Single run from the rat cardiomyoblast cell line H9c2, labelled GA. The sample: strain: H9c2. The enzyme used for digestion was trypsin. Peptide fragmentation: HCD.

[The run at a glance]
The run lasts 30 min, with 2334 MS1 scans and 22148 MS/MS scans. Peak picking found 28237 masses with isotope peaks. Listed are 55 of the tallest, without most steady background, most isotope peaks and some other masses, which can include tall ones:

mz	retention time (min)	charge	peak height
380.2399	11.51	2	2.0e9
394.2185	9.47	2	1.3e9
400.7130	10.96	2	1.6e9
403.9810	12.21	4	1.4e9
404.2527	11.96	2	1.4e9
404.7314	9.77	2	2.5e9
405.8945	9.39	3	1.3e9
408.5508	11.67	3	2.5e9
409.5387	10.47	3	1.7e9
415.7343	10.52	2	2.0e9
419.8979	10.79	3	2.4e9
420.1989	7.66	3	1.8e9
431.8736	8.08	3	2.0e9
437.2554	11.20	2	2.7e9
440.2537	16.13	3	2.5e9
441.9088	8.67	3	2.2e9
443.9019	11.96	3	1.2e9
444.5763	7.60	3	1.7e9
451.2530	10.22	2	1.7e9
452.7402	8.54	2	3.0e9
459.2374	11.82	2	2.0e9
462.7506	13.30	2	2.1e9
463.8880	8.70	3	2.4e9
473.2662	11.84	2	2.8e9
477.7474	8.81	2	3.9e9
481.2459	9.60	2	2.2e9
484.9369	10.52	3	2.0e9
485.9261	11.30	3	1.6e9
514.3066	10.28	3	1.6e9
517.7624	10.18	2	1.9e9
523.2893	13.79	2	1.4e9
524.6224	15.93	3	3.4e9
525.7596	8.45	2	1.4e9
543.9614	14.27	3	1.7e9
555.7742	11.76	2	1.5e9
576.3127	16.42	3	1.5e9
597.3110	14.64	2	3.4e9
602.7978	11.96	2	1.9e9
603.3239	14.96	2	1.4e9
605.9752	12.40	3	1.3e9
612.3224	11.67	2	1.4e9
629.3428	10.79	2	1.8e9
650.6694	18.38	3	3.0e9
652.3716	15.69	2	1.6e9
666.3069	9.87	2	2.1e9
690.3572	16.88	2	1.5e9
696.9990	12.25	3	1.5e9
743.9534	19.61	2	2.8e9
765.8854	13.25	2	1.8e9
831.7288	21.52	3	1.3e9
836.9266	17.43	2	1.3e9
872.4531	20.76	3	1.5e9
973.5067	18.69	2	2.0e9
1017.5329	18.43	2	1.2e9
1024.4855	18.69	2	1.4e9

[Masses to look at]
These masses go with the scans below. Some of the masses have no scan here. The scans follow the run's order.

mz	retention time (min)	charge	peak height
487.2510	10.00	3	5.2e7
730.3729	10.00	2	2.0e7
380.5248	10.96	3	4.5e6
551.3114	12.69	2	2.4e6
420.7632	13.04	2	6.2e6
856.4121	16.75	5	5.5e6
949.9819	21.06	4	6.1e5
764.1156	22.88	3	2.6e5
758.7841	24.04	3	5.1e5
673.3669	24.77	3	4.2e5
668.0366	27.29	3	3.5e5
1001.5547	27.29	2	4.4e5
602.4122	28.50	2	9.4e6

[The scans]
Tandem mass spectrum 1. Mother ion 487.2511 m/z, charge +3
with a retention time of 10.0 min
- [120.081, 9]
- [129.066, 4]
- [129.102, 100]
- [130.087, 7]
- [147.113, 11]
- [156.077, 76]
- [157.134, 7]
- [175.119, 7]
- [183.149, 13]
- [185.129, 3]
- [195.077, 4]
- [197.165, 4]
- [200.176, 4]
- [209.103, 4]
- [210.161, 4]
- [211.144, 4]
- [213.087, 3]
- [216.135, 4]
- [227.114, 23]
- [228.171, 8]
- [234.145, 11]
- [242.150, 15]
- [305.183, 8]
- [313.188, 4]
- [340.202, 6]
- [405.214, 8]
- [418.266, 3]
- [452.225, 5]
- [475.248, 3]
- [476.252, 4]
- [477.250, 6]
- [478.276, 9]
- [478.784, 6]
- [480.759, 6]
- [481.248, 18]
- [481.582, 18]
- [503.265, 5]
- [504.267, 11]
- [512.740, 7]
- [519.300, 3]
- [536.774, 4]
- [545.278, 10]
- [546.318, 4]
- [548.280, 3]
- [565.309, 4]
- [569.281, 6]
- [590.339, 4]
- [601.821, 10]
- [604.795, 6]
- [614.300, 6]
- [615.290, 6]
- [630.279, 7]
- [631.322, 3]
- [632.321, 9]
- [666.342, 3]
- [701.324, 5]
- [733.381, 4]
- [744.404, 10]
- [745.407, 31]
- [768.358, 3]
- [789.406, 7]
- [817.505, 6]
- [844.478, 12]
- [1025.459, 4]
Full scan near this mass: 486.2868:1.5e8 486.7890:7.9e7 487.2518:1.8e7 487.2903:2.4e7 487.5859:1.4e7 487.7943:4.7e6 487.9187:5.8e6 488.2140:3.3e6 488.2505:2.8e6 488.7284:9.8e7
Assignments: 147.113 (y1) | 234.145 (y2) | 305.183 (y3) | 418.266 (y4) | 546.318 (y6) | 480.759 (y9++) | 545.278 (y10++) | 601.821 (y11++) | 666.342 (y12++) | 129.102 (y1-H2O) | 130.087 (y1-NH3) | 216.135 (y2-H2O) | 768.358 (b6-NH3) | 1025.459 (b9-NH3) | 512.740 (b9-H2O++) | 569.281 (b10-H2O++) | 604.795 (b11-H2O++) | 481.248 (prec-H2O+++) | 242.150 (internal GAL) | 313.188 (internal GALA) | 481.582 (prec-H2O+++ isotope)
Suggested sequence: QELEREEGALASK 99%

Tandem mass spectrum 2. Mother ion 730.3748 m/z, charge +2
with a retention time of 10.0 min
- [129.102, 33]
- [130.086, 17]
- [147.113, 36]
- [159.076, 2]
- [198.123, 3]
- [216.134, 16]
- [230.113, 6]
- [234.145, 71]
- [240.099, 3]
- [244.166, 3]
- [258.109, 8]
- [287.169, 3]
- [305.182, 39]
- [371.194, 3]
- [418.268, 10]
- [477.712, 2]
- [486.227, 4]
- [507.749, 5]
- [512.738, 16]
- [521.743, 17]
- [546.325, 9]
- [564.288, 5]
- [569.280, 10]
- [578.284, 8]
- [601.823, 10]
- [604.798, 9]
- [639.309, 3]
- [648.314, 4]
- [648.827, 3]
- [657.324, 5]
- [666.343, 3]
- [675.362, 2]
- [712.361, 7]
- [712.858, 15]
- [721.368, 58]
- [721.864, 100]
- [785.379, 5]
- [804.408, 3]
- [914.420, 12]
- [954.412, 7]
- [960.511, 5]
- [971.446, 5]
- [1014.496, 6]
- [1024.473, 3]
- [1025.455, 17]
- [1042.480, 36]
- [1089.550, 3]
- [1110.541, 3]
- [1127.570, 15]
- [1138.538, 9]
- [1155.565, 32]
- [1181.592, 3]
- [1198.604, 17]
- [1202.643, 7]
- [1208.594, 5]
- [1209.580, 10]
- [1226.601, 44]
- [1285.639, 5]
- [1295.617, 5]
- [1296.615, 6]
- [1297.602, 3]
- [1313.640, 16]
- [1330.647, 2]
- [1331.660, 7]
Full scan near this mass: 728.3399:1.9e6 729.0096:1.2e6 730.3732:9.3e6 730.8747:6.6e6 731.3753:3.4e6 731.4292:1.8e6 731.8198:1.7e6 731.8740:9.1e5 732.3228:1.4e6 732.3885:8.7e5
The same neutral mass as scan 1, at another charge and at about the same time. Recurring here: scan 1's y1, y2, y3, y4, y6, y11++ and y12++.
Assignments: 147.113 (y1) | 234.145 (y2) | 305.182 (y3) | 418.268 (y4) | 546.325 (y6) | 675.362 (y7) | 804.408 (y8) | 960.511 (y9) | 1089.550 (y10) | 1202.643 (y11) | 601.823 (y11++) | 666.343 (y12++) | 258.109 (b2) | 371.194 (b3) | 785.379 (b6) | 914.420 (b7) | 971.446 (b8) | 486.227 (b8++) | 1042.480 (b9) | 521.743 (b9++) | 1155.565 (b10) | 578.284 (b10++) | 1226.601 (b11) | 1313.640 (b12) | 657.324 (b12++) | 129.102 (y1-H2O) | 130.086 (y1-NH3) | 216.134 (y2-H2O) | 287.169 (y3-H2O) | 240.099 (b2-H2O) | 639.309 (b5-NH3) | 954.412 (b8-NH3) | 477.712 (b8-NH3++) | 1024.473 (b9-H2O) | 1025.455 (b9-NH3) | 512.738 (b9-H2O++) | 1138.538 (b10-NH3) | 569.280 (b10-H2O++) | 1208.594 (b11-H2O) | 1209.580 (b11-NH3) | 604.798 (b11-H2O++) | 1295.617 (b12-H2O) | 1296.615 (b12-NH3) | 648.314 (b12-H2O++) | 230.113 (a2) | 1127.570 (a10) | 1198.604 (a11) | 1285.639 (a12) | 721.368 (prec-H2O++) | 721.864 (prec-NH3++) | 159.076 (internal AS)
Suggested sequence: QELEREEGALASK 99%

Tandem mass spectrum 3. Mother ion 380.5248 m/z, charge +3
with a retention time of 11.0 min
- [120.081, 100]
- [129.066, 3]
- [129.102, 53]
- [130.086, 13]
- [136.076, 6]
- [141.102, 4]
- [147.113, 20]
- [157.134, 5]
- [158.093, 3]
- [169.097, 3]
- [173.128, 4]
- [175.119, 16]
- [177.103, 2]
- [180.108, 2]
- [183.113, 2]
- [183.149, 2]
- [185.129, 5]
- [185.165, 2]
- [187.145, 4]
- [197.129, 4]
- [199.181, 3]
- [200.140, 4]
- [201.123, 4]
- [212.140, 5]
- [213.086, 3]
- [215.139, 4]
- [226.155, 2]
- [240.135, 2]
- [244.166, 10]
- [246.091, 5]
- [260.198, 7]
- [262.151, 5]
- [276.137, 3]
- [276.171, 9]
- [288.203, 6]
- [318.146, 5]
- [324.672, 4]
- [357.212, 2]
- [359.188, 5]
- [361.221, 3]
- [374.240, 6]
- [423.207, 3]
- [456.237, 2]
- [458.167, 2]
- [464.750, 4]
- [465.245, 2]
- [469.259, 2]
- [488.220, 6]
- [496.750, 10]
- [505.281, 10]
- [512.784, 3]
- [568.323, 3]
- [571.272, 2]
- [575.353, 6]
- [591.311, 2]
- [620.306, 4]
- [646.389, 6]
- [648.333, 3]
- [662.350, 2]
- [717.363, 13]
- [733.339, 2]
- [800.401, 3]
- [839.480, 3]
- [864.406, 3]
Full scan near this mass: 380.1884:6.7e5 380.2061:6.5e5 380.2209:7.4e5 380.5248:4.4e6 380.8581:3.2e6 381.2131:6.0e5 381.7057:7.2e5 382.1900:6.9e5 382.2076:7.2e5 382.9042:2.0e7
Assignments: 147.113 (y1) | 260.198 (y2) | 374.240 (y3) | 505.281 (y4) | 620.306 (y5) | 717.363 (y6) | 359.188 (y6++) | 496.750 (y8++) | 276.171 (b2) | 423.207 (b3) | 318.146 (b5++) | 129.102 (y1-H2O) | 130.086 (y1-NH3) | 357.212 (y3-NH3) | 800.401 (y7-CH4SO) | 464.750 (y8-CH4SO++) | 488.220 (b8-H2O++) | 213.086 (internal PD) | 246.091 (internal MN) | 276.137 (internal KM[Oxidation]) | 120.081 (imm. F)
Suggested sequence: FKM[Oxidation]PDMNIK 99%

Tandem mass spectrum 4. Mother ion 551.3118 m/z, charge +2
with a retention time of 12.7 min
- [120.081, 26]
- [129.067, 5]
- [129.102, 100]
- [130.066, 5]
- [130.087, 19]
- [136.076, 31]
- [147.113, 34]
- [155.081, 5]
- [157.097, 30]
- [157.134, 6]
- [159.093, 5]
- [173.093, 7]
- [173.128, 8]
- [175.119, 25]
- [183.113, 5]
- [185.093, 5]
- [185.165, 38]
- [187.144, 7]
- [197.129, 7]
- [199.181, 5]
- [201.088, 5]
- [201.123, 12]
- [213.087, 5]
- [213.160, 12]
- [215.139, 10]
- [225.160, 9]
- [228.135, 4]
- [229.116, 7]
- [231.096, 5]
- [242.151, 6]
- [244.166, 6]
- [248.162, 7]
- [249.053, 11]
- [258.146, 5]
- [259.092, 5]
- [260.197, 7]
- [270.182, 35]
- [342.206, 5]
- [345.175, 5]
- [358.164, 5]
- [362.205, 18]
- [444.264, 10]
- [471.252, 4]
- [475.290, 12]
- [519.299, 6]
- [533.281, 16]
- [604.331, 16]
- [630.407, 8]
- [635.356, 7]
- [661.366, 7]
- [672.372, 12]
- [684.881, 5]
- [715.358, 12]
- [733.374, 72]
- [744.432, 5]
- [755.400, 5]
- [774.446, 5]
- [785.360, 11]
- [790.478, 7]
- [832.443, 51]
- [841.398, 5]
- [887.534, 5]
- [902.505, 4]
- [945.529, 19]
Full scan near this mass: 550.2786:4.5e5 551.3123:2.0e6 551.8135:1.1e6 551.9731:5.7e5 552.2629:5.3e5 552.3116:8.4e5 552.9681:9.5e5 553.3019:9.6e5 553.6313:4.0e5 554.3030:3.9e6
Assignments: 147.113 (y1) | 248.162 (y2) | 362.205 (y3) | 475.290 (y4) | 604.331 (y5) | 733.374 (y6) | 832.443 (y7) | 945.529 (y8) | 157.097 (b2) | 270.182 (b3) | 130.087 (y1-NH3) | 345.175 (y3-NH3) | 715.358 (y6-H2O) | 129.102 (a2) | 185.165 (internal VL-CO) | 213.160 (internal VL) | 228.135 (internal IN) | 231.096 (internal EE-CO) | 259.092 (internal EE) | 358.164 (internal VEE)
Suggested sequence: GVLVEEINTK 99%

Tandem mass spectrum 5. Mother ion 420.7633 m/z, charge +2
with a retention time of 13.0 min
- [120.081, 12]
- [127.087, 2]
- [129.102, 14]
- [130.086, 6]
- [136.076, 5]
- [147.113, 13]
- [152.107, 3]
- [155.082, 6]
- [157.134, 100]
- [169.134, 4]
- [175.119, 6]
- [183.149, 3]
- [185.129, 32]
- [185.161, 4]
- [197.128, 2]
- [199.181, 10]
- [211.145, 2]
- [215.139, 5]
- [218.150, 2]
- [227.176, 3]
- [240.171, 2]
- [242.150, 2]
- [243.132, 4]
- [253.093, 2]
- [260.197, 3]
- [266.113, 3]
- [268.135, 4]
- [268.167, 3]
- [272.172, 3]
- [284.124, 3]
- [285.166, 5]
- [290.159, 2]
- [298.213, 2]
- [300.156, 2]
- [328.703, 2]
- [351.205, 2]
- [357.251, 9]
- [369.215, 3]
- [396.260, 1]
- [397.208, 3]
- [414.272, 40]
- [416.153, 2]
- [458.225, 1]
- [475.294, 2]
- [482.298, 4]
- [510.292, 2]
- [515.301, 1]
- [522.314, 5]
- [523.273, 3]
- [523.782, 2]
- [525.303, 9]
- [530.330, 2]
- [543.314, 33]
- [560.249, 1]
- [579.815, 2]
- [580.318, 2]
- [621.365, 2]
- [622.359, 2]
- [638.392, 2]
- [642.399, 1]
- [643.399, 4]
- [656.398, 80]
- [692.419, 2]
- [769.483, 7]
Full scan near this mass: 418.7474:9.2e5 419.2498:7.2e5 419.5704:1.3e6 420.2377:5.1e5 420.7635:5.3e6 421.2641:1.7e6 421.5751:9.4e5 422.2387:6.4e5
Assignments: 147.113 (y1) | 260.197 (y2) | 357.251 (y3) | 414.272 (y4) | 543.314 (y5) | 656.398 (y6) | 328.703 (y6++) | 769.483 (y7) | 185.129 (b2) | 298.213 (b3) | 129.102 (y1-H2O) | 130.086 (y1-NH3) | 396.260 (y4-H2O) | 525.303 (y5-H2O) | 638.392 (y6-H2O) | 157.134 (a2) | 127.087 (internal GP-CO) | 155.082 (internal GP) | 183.149 (internal PL-CO) | 199.181 (internal LL-CO) | 211.145 (internal PL) | 215.139 (internal LE-CO) | 227.176 (internal LL) | 243.132 (internal LE) | 266.113 (internal EGP-H2O) | 268.167 (internal GPL) | 284.124 (internal EGP) | 300.156 (internal LEG) | 397.208 (internal LEGP)
Suggested sequence: ALLEGPLK 99%

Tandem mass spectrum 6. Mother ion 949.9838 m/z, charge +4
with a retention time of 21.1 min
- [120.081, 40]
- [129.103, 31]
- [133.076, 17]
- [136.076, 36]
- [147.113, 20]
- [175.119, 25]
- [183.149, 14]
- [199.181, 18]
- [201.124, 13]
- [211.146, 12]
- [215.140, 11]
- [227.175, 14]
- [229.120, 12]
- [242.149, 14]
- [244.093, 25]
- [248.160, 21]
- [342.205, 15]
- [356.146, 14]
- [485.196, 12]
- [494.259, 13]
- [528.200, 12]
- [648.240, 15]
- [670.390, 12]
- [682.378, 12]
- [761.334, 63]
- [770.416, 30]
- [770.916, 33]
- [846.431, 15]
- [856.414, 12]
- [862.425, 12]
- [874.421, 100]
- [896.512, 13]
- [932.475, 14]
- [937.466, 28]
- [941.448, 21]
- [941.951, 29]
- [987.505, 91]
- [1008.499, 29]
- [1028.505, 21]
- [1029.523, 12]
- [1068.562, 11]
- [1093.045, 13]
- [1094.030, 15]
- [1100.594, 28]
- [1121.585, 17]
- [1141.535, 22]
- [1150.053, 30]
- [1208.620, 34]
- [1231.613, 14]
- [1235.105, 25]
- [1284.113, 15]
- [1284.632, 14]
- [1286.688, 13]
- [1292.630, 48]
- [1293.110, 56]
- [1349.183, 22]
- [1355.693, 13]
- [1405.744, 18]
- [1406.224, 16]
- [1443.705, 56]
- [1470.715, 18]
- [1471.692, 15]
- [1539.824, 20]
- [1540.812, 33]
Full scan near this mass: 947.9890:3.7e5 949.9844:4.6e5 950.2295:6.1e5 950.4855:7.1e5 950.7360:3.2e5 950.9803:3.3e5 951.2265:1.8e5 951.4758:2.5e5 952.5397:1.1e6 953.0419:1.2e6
Assignments: 147.113 (y1) | 248.160 (y2) | 682.378 (y6) | 896.512 (y8) | 1068.562 (y10) | 1231.613 (y11) | 1443.705 (y13) | 1028.505 (y18++) | 1093.045 (y19++) | 1150.053 (y20++) | 1235.105 (y22++) | 1292.630 (y23++) | 937.466 (y25+++) | 211.146 (b2) | 761.334 (b6) | 874.421 (b7) | 987.505 (b8) | 1100.594 (b9) | 129.103 (y1-H2O) | 846.431 (y15-NH3++) | 1141.535 (y20-NH3++) | 1284.113 (y23-NH3++) | 856.414 (b7-H2O) | 183.149 (a2) | 199.181 (internal II-CO) | 201.124 (internal LS) | 215.140 (internal TL) | 227.175 (internal II) | 229.120 (internal ID) | 244.093 (internal NE) | 342.205 (internal LID) | 356.146 (internal PEE) | 120.081 (imm. F) | 136.076 (imm. Y)
Suggested sequence: IPEEEYIILIDGLNEAEFHKPDYGDTLSSFITK 90%

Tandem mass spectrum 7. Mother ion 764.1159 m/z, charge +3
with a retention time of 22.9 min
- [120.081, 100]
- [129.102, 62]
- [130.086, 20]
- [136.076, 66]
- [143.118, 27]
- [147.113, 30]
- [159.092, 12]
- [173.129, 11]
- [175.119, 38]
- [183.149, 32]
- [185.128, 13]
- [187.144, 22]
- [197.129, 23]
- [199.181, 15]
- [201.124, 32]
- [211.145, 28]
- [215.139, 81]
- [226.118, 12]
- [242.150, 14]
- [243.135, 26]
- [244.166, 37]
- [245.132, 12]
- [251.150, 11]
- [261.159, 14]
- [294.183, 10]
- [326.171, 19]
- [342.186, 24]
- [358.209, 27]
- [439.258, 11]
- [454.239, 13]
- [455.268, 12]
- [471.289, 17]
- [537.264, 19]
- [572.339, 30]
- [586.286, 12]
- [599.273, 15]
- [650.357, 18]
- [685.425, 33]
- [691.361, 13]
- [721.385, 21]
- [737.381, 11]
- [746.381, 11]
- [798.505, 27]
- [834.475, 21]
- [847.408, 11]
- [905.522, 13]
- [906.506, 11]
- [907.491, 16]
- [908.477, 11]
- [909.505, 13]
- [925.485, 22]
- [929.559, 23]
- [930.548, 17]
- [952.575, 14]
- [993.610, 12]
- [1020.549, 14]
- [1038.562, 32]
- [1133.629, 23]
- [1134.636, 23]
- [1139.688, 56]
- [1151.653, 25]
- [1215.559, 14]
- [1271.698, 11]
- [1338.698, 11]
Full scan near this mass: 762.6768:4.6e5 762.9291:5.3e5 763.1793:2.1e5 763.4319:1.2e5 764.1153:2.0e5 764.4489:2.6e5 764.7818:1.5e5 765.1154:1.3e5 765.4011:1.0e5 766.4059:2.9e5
Assignments: 147.113 (y1) | 244.166 (y2) | 358.209 (y3) | 471.289 (y4) | 572.339 (y5) | 685.425 (y6) | 798.505 (y7) | 929.559 (y8) | 1139.688 (y10) | 243.135 (b2) | 925.485 (b8) | 1038.562 (b9) | 1151.653 (b10) | 129.102 (y1-H2O) | 130.086 (y1-NH3) | 326.171 (b3-H2O) | 439.258 (b4-H2O) | 586.286 (b5-H2O) | 454.239 (b8-H2O++) | 1020.549 (b9-H2O) | 1133.629 (b10-H2O) | 215.139 (a2) | 342.186 (internal PLM) | 455.268 (internal IPLM) | 1134.636 (b10-H2O isotope)
Suggested sequence: ELTLM[Oxidation]ALHIIPLMLLTINPK 99%

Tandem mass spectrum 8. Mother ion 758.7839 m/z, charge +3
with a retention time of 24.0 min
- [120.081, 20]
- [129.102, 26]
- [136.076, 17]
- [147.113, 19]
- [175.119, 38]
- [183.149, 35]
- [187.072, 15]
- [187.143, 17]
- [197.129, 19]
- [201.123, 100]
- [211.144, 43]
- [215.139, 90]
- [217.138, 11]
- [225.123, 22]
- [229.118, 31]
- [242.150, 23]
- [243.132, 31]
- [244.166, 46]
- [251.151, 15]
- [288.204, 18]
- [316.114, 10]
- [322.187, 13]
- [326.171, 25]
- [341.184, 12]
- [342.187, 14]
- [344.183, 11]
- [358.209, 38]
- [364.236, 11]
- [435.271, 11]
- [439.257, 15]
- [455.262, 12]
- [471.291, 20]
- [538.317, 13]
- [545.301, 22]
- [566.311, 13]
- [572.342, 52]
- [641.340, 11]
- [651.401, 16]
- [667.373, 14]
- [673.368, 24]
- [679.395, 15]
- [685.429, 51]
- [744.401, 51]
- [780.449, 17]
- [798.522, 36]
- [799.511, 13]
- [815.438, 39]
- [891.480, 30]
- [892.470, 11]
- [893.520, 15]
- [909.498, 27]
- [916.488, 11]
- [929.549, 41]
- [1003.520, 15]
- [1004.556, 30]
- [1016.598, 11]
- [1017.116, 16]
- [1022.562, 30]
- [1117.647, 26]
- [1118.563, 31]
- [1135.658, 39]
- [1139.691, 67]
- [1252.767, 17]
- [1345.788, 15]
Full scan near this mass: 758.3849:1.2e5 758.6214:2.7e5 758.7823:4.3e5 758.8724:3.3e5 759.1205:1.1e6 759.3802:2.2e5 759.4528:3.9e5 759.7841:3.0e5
Relative to scan 7, the neutral mass is about 16.00 Da lighter. Recurring here: scan 7's y2, y3, y4, y5, y6, y7, y8 and y10. Moved by the same mass: scan 7's b8 to 909.498, b9 to 1022.562, b10 to 1135.658.
Assignments: 147.113 (y1) | 244.166 (y2) | 358.209 (y3) | 471.291 (y4) | 572.342 (y5) | 685.429 (y6) | 798.522 (y7) | 929.549 (y8) | 1139.691 (y10) | 1252.767 (y11) | 1016.598 (y18++) | 243.132 (b2) | 344.183 (b3) | 909.498 (b8) | 1022.562 (b9) | 1135.658 (b10) | 1345.788 (b12) | 129.102 (y1-H2O) | 341.184 (y3-NH3) | 799.511 (y14-H2O++) | 225.123 (b2-H2O) | 326.171 (b3-H2O) | 439.257 (b4-H2O) | 641.340 (b6-H2O) | 891.480 (b8-H2O) | 1004.556 (b9-H2O) | 1117.647 (b10-H2O) | 893.520 (b16-H2O++) | 215.139 (a2) | 183.149 (internal IP-CO) | 211.144 (internal IP) | 251.151 (internal LH) | 322.187 (internal ALH) | 342.187 (internal PLM) | 364.236 (internal LHI) | 435.271 (internal ALHI)
Suggested sequence: ELTLMALHIIPLMLLTINPK 99%

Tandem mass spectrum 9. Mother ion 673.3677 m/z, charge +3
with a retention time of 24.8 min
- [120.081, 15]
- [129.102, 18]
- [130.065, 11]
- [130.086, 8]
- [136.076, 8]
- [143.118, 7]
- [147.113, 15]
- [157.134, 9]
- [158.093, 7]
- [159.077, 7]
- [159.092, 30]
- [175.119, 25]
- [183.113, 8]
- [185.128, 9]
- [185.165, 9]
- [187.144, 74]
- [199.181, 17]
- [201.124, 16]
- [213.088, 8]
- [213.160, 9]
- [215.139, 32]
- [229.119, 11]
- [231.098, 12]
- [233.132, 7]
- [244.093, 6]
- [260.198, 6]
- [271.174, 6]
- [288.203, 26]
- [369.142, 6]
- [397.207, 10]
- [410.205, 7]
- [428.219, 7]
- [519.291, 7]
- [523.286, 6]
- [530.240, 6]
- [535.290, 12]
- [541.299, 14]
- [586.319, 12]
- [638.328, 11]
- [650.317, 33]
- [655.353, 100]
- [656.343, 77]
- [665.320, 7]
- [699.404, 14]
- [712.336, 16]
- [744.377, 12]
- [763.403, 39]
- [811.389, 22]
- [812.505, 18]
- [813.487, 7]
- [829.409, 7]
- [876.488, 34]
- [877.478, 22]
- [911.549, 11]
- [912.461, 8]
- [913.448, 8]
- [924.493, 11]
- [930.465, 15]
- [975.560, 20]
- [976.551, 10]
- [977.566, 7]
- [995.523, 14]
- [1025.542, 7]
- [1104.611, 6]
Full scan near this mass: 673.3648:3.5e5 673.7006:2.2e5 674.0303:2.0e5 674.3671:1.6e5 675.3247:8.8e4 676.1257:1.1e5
Assignments: 147.113 (y1) | 260.198 (y2) | 535.290 (y4) | 650.317 (y5) | 763.403 (y6) | 876.488 (y7) | 975.560 (y8) | 215.139 (b2) | 744.377 (b7) | 930.465 (b8) | 129.102 (y1-H2O) | 130.086 (y1-NH3) | 586.319 (y5-CH4SO) | 699.404 (y6-CH4SO) | 1025.542 (b9-H2O) | 187.144 (a2) | 159.092 (imm. W)
Suggested sequence: TITELADWLVLIDQM[Oxidation]LK 99%

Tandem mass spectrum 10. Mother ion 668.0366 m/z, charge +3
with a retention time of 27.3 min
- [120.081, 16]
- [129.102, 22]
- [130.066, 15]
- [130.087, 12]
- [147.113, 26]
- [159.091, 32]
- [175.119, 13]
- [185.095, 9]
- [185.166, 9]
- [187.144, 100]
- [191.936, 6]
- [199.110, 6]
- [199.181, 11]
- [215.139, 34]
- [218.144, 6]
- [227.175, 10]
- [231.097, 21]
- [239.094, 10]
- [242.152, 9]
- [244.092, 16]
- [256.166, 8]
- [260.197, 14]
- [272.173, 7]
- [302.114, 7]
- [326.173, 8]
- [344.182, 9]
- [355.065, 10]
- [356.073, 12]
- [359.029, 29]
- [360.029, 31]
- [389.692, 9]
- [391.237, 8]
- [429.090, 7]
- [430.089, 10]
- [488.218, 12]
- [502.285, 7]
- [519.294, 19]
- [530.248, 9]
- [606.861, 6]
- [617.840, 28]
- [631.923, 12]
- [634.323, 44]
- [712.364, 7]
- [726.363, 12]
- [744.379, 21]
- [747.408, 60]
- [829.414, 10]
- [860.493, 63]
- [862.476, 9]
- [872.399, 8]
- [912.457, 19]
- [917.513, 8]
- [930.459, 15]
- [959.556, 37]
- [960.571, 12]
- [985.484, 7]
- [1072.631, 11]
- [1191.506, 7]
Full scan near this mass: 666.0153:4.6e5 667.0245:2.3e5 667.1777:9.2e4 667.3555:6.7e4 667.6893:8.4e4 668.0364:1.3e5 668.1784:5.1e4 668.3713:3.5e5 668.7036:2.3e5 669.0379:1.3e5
Relative to scan 9, the neutral mass is about 15.99 Da lighter. Recurring here: that scan's b2, b7, b8, y1 and y2. Shifted by that mass: that scan's y4 to 519.294, y5 to 634.323, y6 to 747.408, y7 to 860.493, y8 to 959.556.
Assignments: 147.113 (y1) | 260.197 (y2) | 391.237 (y3) | 519.294 (y4) | 634.323 (y5) | 747.408 (y6) | 860.493 (y7) | 959.556 (y8) | 215.139 (b2) | 744.379 (b7) | 930.459 (b8) | 129.102 (y1-H2O) | 130.087 (y1-NH3) | 726.363 (b7-H2O) | 187.144 (a2) | 199.181 (internal LI-CO) | 227.175 (internal LI) | 231.097 (internal TE) | 244.092 (internal DQ) | 302.114 (internal DW) | 326.173 (internal ITE-H2O) | 344.182 (internal ITE) | 488.218 (internal IDQM) | 159.091 (imm. W)
Suggested sequence: TITELADWLVLIDQMLK 98%

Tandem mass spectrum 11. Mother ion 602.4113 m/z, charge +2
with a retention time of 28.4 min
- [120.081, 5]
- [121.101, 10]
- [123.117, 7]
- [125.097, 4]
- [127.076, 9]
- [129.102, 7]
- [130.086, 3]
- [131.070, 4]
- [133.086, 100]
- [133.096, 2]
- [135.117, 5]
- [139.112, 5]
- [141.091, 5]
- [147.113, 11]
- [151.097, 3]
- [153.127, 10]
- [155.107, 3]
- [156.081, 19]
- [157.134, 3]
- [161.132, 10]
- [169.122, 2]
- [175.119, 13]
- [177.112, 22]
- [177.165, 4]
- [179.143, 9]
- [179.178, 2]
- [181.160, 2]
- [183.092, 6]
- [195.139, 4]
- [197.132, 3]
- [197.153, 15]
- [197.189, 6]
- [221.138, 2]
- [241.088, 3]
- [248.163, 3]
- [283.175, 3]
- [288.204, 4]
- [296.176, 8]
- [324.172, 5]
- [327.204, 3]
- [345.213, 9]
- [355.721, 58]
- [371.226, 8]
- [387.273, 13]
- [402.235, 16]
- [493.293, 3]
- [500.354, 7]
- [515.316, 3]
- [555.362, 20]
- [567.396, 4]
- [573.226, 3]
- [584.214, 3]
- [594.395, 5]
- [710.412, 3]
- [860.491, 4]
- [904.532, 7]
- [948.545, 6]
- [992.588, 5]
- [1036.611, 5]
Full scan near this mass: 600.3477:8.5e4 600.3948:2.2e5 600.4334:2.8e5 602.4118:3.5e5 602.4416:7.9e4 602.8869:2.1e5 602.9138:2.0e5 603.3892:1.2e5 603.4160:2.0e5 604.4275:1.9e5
Assignments: -
Suggested sequence: not identified

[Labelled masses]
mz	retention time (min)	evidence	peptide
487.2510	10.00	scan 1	QELEREEGALASK
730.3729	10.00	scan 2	QELEREEGALASK
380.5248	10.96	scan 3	FKM[Oxidation]PDMNIK
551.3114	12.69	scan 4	GVLVEEINTK
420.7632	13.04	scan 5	ALLEGPLK
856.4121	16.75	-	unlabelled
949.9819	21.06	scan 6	IPEEEYIILIDGLNEAEFHKPDYGDTLSSFITK
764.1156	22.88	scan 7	ELTLM[Oxidation]ALHIIPLMLLTINPK
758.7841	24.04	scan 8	ELTLMALHIIPLMLLTINPK
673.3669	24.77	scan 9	TITELADWLVLIDQM[Oxidation]LK
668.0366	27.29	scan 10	TITELADWLVLIDQMLK
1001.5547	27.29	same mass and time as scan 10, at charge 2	TITELADWLVLIDQMLK
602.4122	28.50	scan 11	unlabelled